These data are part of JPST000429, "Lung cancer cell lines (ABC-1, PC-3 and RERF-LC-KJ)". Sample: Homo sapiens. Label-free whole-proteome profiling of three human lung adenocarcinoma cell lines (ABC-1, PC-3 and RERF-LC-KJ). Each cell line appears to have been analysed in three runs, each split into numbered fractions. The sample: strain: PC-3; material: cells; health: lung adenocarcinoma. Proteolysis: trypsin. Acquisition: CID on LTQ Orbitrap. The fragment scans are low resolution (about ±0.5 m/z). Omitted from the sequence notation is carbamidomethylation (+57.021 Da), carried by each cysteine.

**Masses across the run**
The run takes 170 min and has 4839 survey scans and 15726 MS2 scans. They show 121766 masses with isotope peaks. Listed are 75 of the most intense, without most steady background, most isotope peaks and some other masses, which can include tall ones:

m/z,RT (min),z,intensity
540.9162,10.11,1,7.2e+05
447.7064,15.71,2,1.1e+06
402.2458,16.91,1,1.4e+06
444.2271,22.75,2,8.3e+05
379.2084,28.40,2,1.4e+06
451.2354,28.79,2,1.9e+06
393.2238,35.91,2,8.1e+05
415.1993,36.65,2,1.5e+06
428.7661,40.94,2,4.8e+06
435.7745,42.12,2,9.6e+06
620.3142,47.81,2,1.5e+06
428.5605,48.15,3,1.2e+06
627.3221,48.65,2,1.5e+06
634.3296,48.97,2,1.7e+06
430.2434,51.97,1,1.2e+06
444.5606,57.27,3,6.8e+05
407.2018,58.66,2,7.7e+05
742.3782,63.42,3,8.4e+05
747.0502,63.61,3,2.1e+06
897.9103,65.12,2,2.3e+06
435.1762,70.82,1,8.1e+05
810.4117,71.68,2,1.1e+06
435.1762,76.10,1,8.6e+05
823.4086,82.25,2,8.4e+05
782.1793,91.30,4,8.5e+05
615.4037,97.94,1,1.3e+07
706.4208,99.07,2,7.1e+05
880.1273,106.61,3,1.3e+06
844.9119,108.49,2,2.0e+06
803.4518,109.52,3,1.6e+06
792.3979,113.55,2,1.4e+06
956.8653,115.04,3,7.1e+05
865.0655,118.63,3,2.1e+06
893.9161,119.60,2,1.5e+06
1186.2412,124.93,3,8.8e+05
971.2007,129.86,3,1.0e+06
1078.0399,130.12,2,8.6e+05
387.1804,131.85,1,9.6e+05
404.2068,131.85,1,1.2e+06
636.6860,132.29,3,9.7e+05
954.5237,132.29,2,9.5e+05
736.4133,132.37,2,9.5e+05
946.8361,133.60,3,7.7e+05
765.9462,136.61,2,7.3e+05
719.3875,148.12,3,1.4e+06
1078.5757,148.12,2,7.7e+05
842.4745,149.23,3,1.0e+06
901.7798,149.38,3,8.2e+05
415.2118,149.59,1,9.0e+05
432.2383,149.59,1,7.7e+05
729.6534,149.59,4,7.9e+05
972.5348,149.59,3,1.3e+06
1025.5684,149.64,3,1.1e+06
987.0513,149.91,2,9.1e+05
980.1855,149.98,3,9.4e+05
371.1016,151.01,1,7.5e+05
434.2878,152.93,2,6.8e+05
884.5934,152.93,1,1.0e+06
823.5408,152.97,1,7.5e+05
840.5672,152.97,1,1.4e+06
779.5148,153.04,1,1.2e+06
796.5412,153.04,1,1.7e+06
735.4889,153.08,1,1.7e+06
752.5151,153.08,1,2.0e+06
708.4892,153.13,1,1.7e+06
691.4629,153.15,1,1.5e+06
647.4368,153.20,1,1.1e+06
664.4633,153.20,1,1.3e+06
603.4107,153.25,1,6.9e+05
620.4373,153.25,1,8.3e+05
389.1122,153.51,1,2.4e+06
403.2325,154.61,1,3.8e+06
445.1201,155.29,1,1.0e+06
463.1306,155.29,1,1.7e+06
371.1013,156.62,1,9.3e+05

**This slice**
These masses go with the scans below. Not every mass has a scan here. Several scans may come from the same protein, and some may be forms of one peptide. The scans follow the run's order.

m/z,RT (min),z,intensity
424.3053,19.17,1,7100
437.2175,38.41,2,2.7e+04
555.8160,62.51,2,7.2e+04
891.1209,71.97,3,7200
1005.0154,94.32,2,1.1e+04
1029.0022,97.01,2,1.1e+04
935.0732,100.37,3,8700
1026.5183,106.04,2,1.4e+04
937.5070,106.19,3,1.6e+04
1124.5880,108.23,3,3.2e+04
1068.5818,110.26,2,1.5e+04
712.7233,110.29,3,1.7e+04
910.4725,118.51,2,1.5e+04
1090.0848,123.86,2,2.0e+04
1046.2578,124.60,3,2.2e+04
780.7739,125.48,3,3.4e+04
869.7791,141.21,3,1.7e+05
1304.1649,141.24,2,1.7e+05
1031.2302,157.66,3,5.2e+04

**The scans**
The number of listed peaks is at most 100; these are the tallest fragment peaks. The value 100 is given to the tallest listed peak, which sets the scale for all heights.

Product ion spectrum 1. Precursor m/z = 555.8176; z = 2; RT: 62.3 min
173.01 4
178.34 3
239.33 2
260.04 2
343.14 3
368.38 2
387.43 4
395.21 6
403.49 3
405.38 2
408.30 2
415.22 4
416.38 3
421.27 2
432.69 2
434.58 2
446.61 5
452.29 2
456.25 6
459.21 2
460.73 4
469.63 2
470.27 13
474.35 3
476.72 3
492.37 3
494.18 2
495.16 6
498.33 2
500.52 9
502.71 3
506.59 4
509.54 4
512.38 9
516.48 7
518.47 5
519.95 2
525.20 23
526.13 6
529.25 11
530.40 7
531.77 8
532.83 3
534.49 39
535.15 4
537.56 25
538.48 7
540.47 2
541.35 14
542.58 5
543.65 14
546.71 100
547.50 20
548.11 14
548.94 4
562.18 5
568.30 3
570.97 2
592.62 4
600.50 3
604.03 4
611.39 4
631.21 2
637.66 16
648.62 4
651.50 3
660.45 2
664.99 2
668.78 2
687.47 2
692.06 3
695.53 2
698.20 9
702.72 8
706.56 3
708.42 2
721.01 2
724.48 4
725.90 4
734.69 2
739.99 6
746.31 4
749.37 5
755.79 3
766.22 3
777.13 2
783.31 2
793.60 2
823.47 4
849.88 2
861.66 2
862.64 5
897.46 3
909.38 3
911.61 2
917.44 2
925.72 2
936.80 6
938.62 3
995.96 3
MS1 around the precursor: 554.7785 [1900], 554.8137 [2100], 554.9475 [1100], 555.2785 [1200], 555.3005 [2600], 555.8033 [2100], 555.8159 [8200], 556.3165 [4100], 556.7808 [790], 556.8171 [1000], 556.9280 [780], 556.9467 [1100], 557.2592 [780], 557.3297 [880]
Ion assignments: nothing assigned
Putative IDs: unknown

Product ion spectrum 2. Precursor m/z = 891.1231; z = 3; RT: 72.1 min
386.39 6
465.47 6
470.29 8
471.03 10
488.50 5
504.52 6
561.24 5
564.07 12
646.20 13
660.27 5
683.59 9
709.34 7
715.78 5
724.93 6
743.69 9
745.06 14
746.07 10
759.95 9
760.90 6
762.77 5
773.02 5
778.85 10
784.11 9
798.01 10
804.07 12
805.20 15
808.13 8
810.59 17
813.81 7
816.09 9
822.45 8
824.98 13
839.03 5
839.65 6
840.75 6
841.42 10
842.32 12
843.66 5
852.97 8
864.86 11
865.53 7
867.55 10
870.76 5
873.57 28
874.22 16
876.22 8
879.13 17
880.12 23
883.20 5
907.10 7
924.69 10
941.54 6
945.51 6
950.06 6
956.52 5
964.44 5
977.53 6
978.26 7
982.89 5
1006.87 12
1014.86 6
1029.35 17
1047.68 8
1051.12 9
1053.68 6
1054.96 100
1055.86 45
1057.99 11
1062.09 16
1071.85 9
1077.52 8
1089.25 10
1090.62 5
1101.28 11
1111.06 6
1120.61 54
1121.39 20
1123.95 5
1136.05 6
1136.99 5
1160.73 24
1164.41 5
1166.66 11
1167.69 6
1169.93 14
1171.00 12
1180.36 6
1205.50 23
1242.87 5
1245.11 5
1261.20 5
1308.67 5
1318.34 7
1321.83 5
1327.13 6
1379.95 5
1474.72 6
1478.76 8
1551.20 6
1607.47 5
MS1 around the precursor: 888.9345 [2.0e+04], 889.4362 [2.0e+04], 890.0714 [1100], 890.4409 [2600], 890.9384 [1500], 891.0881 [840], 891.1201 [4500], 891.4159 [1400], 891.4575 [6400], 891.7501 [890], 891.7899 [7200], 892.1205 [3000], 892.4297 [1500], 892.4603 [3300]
Ion assignments: 561.24 y5; 660.27 y6 +V; 924.69 y8 +YT; 1054.96 y20++; 1169.93 y22++ +VM; 1205.50 y23++ +A; 1308.67 b12; 759.95 b14++ +PL; 810.59 b15++ +T; 839.03 b16++ +G; 1006.87 b19++ +AYT; 977.53 y9-H2O; 880.12 y17-H2O++; 1160.73 y22-H2O++; 867.55 a8; 804.07 y15++ or y23+++
Putative IDs:
1. YVAVMPPHIGDQPLTGAYTVTLDGR | firm
Source protein: Flavin reductase (NADPH) (BLVRB, P30043)

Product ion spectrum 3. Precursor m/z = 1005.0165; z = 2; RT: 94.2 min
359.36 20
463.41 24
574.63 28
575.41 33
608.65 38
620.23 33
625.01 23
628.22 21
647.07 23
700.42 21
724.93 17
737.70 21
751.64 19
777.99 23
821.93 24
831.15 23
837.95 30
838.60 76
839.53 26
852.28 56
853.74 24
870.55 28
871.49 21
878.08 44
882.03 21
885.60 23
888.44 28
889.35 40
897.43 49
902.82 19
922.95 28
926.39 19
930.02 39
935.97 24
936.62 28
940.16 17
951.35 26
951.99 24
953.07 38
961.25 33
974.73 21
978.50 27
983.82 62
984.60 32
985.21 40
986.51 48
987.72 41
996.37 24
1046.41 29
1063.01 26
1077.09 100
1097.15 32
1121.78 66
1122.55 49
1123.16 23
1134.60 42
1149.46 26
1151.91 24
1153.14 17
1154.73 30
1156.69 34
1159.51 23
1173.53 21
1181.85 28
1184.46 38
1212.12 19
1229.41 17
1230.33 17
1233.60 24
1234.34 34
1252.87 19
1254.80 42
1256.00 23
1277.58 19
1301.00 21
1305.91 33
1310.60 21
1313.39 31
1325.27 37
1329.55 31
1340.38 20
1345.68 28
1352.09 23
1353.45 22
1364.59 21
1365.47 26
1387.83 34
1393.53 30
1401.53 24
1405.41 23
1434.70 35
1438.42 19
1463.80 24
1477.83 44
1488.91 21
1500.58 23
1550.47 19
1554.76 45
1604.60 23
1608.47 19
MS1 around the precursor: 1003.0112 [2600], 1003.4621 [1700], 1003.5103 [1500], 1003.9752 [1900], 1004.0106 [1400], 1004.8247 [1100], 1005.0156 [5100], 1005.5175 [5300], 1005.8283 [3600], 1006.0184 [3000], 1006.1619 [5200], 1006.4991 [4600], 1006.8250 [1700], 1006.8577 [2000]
Ion assignments: 608.65 y5; 737.70 y6 +E; 838.60 y7 +T; 1121.78 y10 +LGI; 1305.91 y12 +AI; 888.44 b9; 1488.91 b15; 870.55 b9-H2O; 1254.80 b13-H2O; 996.37 precursor-H2O++; 839.53 y7 isotope
Putative IDs:
1. EGTIGDMAILGITESFQVK | firm
Source protein: T-complex protein 1 subunit beta (CCT2, P78371)

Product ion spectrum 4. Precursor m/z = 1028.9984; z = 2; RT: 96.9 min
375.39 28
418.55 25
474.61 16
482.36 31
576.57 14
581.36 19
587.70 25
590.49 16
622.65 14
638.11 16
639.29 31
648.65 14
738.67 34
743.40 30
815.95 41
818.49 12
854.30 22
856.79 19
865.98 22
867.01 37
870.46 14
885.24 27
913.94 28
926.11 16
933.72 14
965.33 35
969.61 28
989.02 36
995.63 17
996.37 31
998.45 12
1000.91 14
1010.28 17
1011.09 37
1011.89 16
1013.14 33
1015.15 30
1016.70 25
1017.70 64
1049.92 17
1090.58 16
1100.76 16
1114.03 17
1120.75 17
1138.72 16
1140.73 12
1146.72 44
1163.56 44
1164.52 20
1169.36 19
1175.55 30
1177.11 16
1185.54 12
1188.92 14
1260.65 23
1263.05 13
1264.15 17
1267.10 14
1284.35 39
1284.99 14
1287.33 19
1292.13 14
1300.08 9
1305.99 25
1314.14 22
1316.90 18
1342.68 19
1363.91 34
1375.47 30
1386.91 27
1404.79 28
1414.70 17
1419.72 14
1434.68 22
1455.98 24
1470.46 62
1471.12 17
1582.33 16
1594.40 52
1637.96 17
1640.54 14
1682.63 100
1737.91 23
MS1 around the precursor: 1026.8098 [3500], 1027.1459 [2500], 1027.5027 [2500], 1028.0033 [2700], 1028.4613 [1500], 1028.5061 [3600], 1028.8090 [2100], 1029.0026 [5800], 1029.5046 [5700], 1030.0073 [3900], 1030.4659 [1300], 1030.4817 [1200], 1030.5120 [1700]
Ion assignments: nothing assigned
Putative IDs: none found

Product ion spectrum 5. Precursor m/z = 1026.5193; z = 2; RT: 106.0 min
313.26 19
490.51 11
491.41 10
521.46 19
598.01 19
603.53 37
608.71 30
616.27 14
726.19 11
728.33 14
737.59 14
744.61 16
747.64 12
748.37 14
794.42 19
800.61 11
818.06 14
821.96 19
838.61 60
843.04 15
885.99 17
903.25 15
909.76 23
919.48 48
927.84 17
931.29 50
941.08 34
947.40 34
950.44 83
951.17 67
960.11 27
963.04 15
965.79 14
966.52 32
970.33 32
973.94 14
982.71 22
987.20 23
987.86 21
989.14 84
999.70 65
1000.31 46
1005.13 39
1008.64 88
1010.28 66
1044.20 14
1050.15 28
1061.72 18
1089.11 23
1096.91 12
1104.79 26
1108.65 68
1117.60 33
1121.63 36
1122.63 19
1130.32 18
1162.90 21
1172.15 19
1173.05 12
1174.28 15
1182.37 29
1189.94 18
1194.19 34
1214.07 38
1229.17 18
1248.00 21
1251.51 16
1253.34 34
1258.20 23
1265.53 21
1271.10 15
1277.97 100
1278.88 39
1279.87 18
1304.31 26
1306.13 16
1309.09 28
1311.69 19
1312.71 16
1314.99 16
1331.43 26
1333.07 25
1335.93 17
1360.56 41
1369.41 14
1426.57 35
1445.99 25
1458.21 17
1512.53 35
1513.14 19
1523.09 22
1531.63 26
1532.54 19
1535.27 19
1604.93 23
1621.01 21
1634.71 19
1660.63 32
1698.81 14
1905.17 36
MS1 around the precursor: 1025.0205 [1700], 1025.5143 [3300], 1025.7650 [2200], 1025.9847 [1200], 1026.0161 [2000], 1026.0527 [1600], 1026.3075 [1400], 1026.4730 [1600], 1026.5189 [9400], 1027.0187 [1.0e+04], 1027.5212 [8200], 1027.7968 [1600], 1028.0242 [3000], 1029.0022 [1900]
Relative to scan 3, this peptide measures about 43.01 Da heavier. Shared peaks include scan 3's y6, y7 and y10. Moved by the same mass: that scan's b9 to 931.29, b15 to 1531.63.
Ion assignments: 521.46 y4; 737.59 y6 +ES; 838.61 y7 +T; 1008.64 y9 +GI; 1121.63 y10 +L; 616.27 b6; 931.29 b9 +MAI; 1531.63 b15; 313.26 b3-H2O; 1122.63 y10 isotope; 1532.54 b15 isotope
Putative IDs:
1. (+43.01)-EGTIGDMAILGITESFQVK | good
Source protein: T-complex protein 1 subunit beta (CCT2, P78371)

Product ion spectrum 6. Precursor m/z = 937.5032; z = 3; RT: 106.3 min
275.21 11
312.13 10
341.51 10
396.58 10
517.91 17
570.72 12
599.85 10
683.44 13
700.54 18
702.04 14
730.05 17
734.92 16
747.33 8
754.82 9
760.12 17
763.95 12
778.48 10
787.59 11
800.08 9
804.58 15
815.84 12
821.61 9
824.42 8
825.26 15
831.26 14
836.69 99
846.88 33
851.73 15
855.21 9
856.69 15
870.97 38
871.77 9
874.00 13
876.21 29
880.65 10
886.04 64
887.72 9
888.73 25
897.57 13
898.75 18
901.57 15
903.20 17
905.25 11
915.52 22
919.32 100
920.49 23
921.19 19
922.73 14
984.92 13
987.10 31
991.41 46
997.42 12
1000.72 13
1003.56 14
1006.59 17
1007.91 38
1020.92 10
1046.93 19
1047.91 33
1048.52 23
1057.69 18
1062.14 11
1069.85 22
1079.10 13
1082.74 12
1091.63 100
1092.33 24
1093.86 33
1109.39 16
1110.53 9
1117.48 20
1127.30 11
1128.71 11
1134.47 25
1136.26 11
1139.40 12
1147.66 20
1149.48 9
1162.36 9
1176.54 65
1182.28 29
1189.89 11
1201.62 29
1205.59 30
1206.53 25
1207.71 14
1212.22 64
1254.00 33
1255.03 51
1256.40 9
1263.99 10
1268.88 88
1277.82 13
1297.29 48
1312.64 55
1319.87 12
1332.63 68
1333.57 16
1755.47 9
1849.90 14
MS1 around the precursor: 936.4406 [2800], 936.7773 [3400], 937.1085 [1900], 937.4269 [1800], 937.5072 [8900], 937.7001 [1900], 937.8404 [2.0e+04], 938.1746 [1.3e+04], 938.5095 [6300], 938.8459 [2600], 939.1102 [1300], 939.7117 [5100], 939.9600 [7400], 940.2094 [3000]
Ion assignments: 275.21 y3 +GAK; 700.54 y8; 804.58 y17++; 1205.59 y25++; 1254.00 y26++ +P; 836.69 y26+++; 870.97 b16++; 1006.59 b19++ +AIS; 1127.30 b22++ +VAA; 1176.54 b23++ +V; 1212.22 b24++ +A; 1268.88 b25++ +L; 1297.29 b26++ +G; 1332.63 b27++ +A; 683.44 y8-NH3; 897.57 b17-H2O++; 1082.74 b21-H2O++ or y23-H2O++; 1091.63 y23++ or b21++
Putative IDs:
1. (+43.01)-LFPDIPIGYSGHETGIAISVAAVALGAK | fair
Source protein: N-acetylneuraminate-9-phosphate synthase (NANS, Q9NR45), if the peptide is right

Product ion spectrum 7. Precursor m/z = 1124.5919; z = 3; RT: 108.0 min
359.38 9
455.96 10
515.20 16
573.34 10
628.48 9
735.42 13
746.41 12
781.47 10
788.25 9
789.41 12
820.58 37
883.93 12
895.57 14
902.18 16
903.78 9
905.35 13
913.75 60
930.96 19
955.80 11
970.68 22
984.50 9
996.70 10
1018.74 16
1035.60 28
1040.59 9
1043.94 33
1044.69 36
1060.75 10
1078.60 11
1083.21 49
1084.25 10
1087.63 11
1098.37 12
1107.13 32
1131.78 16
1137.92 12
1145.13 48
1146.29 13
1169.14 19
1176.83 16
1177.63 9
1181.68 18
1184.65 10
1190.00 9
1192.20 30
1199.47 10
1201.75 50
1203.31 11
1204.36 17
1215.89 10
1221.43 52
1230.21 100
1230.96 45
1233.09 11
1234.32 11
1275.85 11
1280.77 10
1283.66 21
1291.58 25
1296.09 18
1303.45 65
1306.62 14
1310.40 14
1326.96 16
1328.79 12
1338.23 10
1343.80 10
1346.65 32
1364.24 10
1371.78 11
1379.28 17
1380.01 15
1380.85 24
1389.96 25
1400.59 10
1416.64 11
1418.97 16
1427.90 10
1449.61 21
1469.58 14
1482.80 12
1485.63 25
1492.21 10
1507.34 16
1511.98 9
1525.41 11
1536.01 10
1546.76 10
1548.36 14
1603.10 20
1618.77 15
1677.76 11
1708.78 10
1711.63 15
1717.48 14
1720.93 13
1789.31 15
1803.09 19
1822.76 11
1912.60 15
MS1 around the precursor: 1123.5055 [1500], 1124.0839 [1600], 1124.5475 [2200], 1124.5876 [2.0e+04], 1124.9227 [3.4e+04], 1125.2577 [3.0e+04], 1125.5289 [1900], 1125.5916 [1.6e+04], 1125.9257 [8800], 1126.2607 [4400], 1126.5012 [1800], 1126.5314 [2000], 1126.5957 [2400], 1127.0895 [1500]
Ion assignments: 820.58 y8; 1803.09 y17; 902.18 y17++; 930.96 y18++ +G; 1044.69 y20++ +DL; 1145.13 y23++ +GGS; 1201.75 y24++ +I; 1230.21 y25++ +G; 1343.80 y27++ +NI; 1400.59 y28++ +I; 1507.34 y30++ +DV; 359.38 b3 +(+43.01)-TIT; 573.34 b5 +DV; 913.75 b8 +INI; 970.68 b9 +G; 1221.43 y25-H2O++; 996.70 b20-H2O++
Putative IDs:
1. (+43.01)-TITDVINIGIGGSDLGPLMVTEALKPYSSGGPR | tentative
Source protein: Glucose-6-phosphate isomerase (GPI, P06744), if the peptide is right

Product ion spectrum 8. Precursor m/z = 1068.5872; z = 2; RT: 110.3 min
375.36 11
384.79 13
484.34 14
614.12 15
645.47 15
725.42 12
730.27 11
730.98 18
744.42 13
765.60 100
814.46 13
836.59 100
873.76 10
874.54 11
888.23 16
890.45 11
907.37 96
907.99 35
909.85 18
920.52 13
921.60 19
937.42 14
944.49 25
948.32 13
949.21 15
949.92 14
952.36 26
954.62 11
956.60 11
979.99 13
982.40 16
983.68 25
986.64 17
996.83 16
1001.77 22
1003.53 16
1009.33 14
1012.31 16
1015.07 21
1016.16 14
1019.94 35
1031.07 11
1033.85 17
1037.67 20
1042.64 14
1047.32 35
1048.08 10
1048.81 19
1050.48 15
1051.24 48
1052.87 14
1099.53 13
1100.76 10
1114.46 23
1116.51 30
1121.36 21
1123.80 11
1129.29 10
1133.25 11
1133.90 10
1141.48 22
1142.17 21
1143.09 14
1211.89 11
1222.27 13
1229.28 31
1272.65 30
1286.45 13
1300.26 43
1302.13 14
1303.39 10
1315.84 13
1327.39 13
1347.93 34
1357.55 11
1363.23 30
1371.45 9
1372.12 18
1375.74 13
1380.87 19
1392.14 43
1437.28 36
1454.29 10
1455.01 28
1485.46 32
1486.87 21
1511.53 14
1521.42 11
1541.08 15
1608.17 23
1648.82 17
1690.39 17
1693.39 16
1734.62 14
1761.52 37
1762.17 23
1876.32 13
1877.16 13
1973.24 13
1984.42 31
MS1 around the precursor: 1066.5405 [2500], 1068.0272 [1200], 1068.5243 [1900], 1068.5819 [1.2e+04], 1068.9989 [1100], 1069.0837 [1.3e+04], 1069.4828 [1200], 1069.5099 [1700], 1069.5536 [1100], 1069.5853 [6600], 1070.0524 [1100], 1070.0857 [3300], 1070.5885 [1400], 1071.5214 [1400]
Ion assignments: 765.60 y6; 836.59 y7 +A; 907.37 y8 +A; 1375.74 y12; 614.12 b6; 1116.51 b10; 1371.45 b13 +LAA; 1485.46 b14 +N; 1648.82 b15 +Y; 1099.53 b10-NH3; 890.45 b8 or y8-NH3; 1003.53 b9 or y9-NH3
Putative IDs:
1. VDQGTLFELILAANYLDIK | firm
Source protein: S-phase kinase-associated protein 1 (SKP1, P63208)

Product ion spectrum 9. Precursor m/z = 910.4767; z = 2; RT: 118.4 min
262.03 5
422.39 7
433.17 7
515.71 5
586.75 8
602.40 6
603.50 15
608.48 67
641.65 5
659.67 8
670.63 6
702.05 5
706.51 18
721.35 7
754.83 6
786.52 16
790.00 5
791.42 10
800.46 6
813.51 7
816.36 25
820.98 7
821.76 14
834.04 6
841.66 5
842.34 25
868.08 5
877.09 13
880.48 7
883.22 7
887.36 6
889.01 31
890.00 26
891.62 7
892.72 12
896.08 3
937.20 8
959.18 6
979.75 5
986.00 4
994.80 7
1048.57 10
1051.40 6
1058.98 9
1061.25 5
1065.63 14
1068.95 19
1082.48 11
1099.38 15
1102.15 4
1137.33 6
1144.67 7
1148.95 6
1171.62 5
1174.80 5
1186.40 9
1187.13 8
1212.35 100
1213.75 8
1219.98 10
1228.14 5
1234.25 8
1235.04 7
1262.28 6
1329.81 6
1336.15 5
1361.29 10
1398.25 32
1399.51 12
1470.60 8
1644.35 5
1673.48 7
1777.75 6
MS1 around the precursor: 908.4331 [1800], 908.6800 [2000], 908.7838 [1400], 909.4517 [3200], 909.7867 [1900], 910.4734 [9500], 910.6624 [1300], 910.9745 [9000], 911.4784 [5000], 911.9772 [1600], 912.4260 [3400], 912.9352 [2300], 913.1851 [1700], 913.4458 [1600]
Ion assignments: 422.39 y3 +FQK; 608.48 y4 +W; 721.35 y5 +L; 891.62 y7 +GL; 433.17 b3 +(+43.01)-EEM; 1099.38 b11; 1212.35 b12 +L; 816.36 b8 or y6-H2O
Putative IDs:
1. (+43.01)-EEMGIGGVLGLLWFQK | good
Source protein: ATP-citrate synthase (ACLY, P53396)

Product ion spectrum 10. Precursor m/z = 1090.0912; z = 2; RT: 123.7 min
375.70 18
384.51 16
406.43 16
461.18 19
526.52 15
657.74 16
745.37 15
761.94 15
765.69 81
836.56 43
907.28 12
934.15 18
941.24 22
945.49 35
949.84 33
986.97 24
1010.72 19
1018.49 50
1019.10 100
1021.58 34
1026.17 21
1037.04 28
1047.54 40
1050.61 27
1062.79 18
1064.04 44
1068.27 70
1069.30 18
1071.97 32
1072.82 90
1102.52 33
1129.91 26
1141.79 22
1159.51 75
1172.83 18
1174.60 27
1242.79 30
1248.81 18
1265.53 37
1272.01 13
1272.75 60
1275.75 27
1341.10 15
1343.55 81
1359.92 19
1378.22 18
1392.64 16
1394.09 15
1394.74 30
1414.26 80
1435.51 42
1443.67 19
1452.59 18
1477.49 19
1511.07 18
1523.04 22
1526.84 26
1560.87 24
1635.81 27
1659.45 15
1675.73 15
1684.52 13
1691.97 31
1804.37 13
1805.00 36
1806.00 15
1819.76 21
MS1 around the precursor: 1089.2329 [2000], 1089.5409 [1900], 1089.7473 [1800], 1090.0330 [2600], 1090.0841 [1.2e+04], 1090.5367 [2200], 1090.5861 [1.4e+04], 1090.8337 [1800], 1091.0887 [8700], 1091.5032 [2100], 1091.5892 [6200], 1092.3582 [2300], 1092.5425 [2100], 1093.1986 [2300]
Compared with scan 8, this peptide measures about 43.01 Da heavier. Shared peaks include that scan's y6 and y7. Shifted by that mass: that scan's b10 to 1159.51, b15 to 1691.97.
Ion assignments: 765.69 y6; 836.56 y7 +A; 1523.04 y13; 761.94 y13++; 1635.81 y14 +L; 1019.10 y18++; 1159.51 b10; 1272.75 b11 +L; 1343.55 b12 +A; 1691.97 b15 +ANY; 1805.00 b16 +L; 1141.79 b10-H2O; 1806.00 b16 isotope
Putative IDs:
1. (+43.01)-VDQGTLFELILAANYLDIK | good
Source protein: S-phase kinase-associated protein 1 (SKP1, P63208)

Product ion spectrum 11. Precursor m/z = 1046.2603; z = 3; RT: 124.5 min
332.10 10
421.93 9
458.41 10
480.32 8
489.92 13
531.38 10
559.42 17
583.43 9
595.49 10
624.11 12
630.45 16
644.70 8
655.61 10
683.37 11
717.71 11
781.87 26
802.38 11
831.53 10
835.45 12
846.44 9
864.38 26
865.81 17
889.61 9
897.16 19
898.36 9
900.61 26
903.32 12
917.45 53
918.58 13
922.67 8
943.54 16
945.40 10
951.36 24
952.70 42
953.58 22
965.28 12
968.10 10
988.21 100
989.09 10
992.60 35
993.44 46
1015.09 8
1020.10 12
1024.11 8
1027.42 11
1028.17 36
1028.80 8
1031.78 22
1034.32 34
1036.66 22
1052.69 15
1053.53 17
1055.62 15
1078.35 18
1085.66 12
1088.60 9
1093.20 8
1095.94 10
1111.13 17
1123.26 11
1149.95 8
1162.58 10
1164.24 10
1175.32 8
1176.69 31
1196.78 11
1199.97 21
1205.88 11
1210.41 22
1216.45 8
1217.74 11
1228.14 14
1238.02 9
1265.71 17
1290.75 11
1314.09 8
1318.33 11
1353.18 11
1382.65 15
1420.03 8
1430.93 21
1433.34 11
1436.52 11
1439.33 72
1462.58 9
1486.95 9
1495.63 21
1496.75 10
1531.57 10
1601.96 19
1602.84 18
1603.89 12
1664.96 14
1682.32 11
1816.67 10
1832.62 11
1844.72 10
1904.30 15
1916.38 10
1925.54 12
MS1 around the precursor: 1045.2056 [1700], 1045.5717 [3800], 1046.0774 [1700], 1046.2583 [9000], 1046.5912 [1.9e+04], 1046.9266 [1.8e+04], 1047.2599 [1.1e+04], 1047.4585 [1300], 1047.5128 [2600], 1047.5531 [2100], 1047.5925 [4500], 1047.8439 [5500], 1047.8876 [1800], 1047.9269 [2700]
Ion assignments: 630.45 y5; 864.38 y7 +FS; 992.60 y9 +GA; 1162.58 y11 +IG; 1228.14 y24++; 683.37 b6; 1053.53 b9 +QEI; 917.45 b17++; 952.70 b18++ +A; 988.21 b19++ +A; 1382.65 b27++; 1439.33 b28++ +I; 1486.95 b29-H2O++
Putative IDs:
1. (+43.01)-NLEAIVQEIKPTALIGVAAIGGAFSEQILK | speculative
Source protein: NADP-dependent malic enzyme (ME1, P48163), if the peptide is right

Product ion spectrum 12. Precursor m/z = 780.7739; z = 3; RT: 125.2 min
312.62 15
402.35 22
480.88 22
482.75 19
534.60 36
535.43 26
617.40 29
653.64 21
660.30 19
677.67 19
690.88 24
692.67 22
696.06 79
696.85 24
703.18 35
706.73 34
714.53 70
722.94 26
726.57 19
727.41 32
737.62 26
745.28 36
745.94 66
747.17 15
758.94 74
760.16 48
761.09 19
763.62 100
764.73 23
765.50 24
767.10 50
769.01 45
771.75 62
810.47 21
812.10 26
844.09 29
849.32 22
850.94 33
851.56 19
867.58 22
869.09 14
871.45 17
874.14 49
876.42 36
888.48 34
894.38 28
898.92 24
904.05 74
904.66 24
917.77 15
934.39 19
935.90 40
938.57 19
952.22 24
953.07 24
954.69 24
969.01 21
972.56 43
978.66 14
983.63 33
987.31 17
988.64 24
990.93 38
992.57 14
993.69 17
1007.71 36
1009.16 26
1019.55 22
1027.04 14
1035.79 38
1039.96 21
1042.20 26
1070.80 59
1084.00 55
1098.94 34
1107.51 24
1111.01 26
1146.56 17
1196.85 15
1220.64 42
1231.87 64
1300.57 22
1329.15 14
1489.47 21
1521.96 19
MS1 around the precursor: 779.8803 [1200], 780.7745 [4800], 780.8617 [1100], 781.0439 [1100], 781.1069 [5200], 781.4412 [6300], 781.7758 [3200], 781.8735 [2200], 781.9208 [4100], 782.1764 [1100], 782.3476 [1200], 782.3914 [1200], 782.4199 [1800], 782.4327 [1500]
Ion assignments: 534.60 y4; 851.56 y7 +AFV; 1007.71 y9 +GV; 935.90 b8; 696.06 b13++; 904.05 b17++; 1084.00 b20++ +DML; 402.35 y3-NH3; 917.77 b8-H2O
Putative IDs:
1. (+43.01)-KPNLILNVDGLIGVAFVDMLR | tentative
Source protein: ATP-citrate synthase (ACLY, P53396), if the peptide is right

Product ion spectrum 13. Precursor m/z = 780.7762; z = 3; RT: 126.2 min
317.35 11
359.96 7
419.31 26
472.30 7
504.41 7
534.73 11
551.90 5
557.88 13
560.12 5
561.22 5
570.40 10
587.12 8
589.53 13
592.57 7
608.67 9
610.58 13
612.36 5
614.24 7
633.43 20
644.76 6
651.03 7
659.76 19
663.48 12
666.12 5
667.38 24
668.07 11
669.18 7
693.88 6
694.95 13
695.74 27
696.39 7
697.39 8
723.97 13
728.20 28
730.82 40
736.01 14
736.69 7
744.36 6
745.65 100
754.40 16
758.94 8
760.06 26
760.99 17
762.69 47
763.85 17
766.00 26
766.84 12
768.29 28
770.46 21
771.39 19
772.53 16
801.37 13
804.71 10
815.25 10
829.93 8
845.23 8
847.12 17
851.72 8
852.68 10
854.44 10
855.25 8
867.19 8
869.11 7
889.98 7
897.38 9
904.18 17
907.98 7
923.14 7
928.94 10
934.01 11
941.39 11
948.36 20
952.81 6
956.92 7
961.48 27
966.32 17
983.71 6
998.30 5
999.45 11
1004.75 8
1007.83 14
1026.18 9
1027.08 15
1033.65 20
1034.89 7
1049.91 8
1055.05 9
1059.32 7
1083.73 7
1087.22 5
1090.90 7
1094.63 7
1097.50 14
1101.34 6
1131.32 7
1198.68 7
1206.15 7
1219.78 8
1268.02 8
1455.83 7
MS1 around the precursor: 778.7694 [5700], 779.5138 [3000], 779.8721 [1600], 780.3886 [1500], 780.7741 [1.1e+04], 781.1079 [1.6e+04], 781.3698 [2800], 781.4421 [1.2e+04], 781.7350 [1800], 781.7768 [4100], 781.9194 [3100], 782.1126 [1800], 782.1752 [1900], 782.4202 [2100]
Ion assignments: 419.31 y3 +MLR; 633.43 y5 +VD; 317.35 y5++; 504.41 y9++; 923.14 y17++; 667.38 b12++; 745.65 b14++ +GV; 854.44 b16++ +AF; 904.18 b17++ +V; 961.48 b18++ +D; 1027.08 b19++ +M; 1083.73 b20++ +L; 1033.65 b9-NH3
Putative IDs:
1. (+43.01)-KPNLILNVDGLIGVAFVDMLR | fair
Source protein: ATP-citrate synthase (ACLY, P53396), if the peptide is right

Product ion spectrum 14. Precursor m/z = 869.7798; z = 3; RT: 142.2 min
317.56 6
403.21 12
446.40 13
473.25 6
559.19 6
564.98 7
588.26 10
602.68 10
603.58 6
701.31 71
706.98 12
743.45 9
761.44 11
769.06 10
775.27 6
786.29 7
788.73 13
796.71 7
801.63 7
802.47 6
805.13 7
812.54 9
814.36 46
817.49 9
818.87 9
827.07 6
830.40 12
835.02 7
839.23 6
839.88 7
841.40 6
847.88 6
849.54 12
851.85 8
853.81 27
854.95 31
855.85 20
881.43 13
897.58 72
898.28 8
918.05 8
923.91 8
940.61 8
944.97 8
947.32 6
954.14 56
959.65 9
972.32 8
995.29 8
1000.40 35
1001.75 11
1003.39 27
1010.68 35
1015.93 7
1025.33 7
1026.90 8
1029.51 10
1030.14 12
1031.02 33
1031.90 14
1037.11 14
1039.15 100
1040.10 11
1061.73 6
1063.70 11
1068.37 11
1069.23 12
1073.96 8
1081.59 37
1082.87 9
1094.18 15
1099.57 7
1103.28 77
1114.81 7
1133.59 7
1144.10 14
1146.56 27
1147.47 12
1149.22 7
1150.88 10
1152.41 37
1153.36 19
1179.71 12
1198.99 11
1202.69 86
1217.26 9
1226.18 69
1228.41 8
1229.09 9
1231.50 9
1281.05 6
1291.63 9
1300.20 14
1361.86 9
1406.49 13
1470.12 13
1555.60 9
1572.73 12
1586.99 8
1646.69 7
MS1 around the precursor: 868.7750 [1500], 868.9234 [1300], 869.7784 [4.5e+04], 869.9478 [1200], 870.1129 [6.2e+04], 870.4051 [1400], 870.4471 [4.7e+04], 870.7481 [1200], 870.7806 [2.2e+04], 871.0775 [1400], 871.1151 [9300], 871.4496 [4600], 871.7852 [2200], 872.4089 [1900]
Ion assignments: 446.40 y4; 897.58 y15++; 954.14 y16++ +I; 1010.68 y17++ +I; 1039.15 y18++ +G; 1103.28 y19++ +Q; 1152.41 y20++ +V; 1226.18 y21++ +F; 403.21 b3 +(+43.01)-IFV; 588.26 b5 +QG; 701.31 b6 +I; 814.36 b7 +I; 1000.40 b8 +W; 1228.41 b10 +DI; 788.73 b13++ +NSF; 1003.39 b16++ +DQW; 1081.59 b18++ +GV; 1202.69 b20++ +EL; 1231.50 b21++ +G; 898.28 y8-H2O; 944.97 y16-H2O++; 1030.14 y18-H2O++; 1094.18 y19-H2O++
Putative IDs:
1. (+43.01)-IFVQGIIWDINSFDQWGVELGK | good
Source protein: Glucose-6-phosphate isomerase (GPI, P06744)

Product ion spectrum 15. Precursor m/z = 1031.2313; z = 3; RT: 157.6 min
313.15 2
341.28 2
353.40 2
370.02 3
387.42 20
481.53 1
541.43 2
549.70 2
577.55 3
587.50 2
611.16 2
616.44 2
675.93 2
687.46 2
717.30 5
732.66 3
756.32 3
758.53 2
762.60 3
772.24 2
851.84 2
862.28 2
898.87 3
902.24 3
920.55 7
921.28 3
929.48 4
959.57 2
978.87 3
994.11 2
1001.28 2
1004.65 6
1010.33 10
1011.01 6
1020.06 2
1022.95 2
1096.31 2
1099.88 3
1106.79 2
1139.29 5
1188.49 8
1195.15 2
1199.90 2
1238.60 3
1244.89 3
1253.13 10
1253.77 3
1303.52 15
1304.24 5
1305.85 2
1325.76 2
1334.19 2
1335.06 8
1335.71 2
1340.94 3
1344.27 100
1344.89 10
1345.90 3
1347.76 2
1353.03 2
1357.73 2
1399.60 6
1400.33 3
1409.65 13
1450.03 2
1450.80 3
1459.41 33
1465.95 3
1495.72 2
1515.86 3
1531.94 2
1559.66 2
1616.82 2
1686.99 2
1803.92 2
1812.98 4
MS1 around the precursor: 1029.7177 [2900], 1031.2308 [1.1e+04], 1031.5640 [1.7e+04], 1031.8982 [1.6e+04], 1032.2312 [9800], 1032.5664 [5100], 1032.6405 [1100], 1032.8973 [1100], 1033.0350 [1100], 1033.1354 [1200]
Ion assignments: 387.42 y3 +LVR; 1188.49 y23++; 1238.60 y24++ +T; 341.28 b3 +(+43.01)-IAI; 616.44 b6 +FGA; 717.30 b7 +T; 929.48 b19++; 1139.29 b23++; 1253.13 b25++ +EV; 1303.52 b26++ +T; 1409.65 b28++ +VL; 1459.41 b29++ +V; 1515.86 y14-NH3; 756.32 b8-H2O; 920.55 b19-H2O++; 1344.27 b27-H2O++
Putative IDs:
1. (+43.01)-IAIFGATGQTGLTTLAQAVQAGYEVTVLVR | speculative
Source protein: Flavin reductase (NADPH) (BLVRB, P30043), if the peptide is right

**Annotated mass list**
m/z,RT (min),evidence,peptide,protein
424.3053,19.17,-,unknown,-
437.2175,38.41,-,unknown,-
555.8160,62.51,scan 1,unknown,-
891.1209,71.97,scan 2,YVAVMPPHIGDQPLTGAYTVTLDGR,BLVRB
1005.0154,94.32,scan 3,EGTIGDMAILGITESFQVK,CCT2
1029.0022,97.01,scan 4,unknown,-
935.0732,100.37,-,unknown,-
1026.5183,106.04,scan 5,(+43.01)-EGTIGDMAILGITESFQVK,CCT2
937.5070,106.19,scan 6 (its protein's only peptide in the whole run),(+43.01)-LFPDIPIGYSGHETGIAISVAAVALGAK (uncertain),"NANS, if the peptide is right (rests on one peptide)"
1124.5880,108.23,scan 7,(+43.01)-TITDVINIGIGGSDLGPLMVTEALKPYSSGGPR (only a guess),"GPI, if the peptide is right"
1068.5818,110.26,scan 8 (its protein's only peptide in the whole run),VDQGTLFELILAANYLDIK,SKP1 (rests on one peptide)
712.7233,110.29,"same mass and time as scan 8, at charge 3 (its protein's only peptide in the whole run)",VDQGTLFELILAANYLDIK,SKP1 (rests on one peptide)
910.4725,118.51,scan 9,(+43.01)-EEMGIGGVLGLLWFQK,ACLY
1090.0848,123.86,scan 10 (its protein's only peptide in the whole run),(+43.01)-VDQGTLFELILAANYLDIK,SKP1 (rests on one peptide)
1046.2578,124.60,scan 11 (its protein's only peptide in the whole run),(+43.01)-NLEAIVQEIKPTALIGVAAIGGAFSEQILK (only a guess),"ME1, if the peptide is right (rests on one peptide)"
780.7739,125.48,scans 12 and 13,(+43.01)-KPNLILNVDGLIGVAFVDMLR (uncertain),"ACLY, if the peptide is right"
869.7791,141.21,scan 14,(+43.01)-IFVQGIIWDINSFDQWGVELGK,GPI
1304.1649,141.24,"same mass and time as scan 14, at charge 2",(+43.01)-IFVQGIIWDINSFDQWGVELGK,GPI
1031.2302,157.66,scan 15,(+43.01)-IAIFGATGQTGLTTLAQAVQAGYEVTVLVR (only a guess),"BLVRB, if the peptide is right"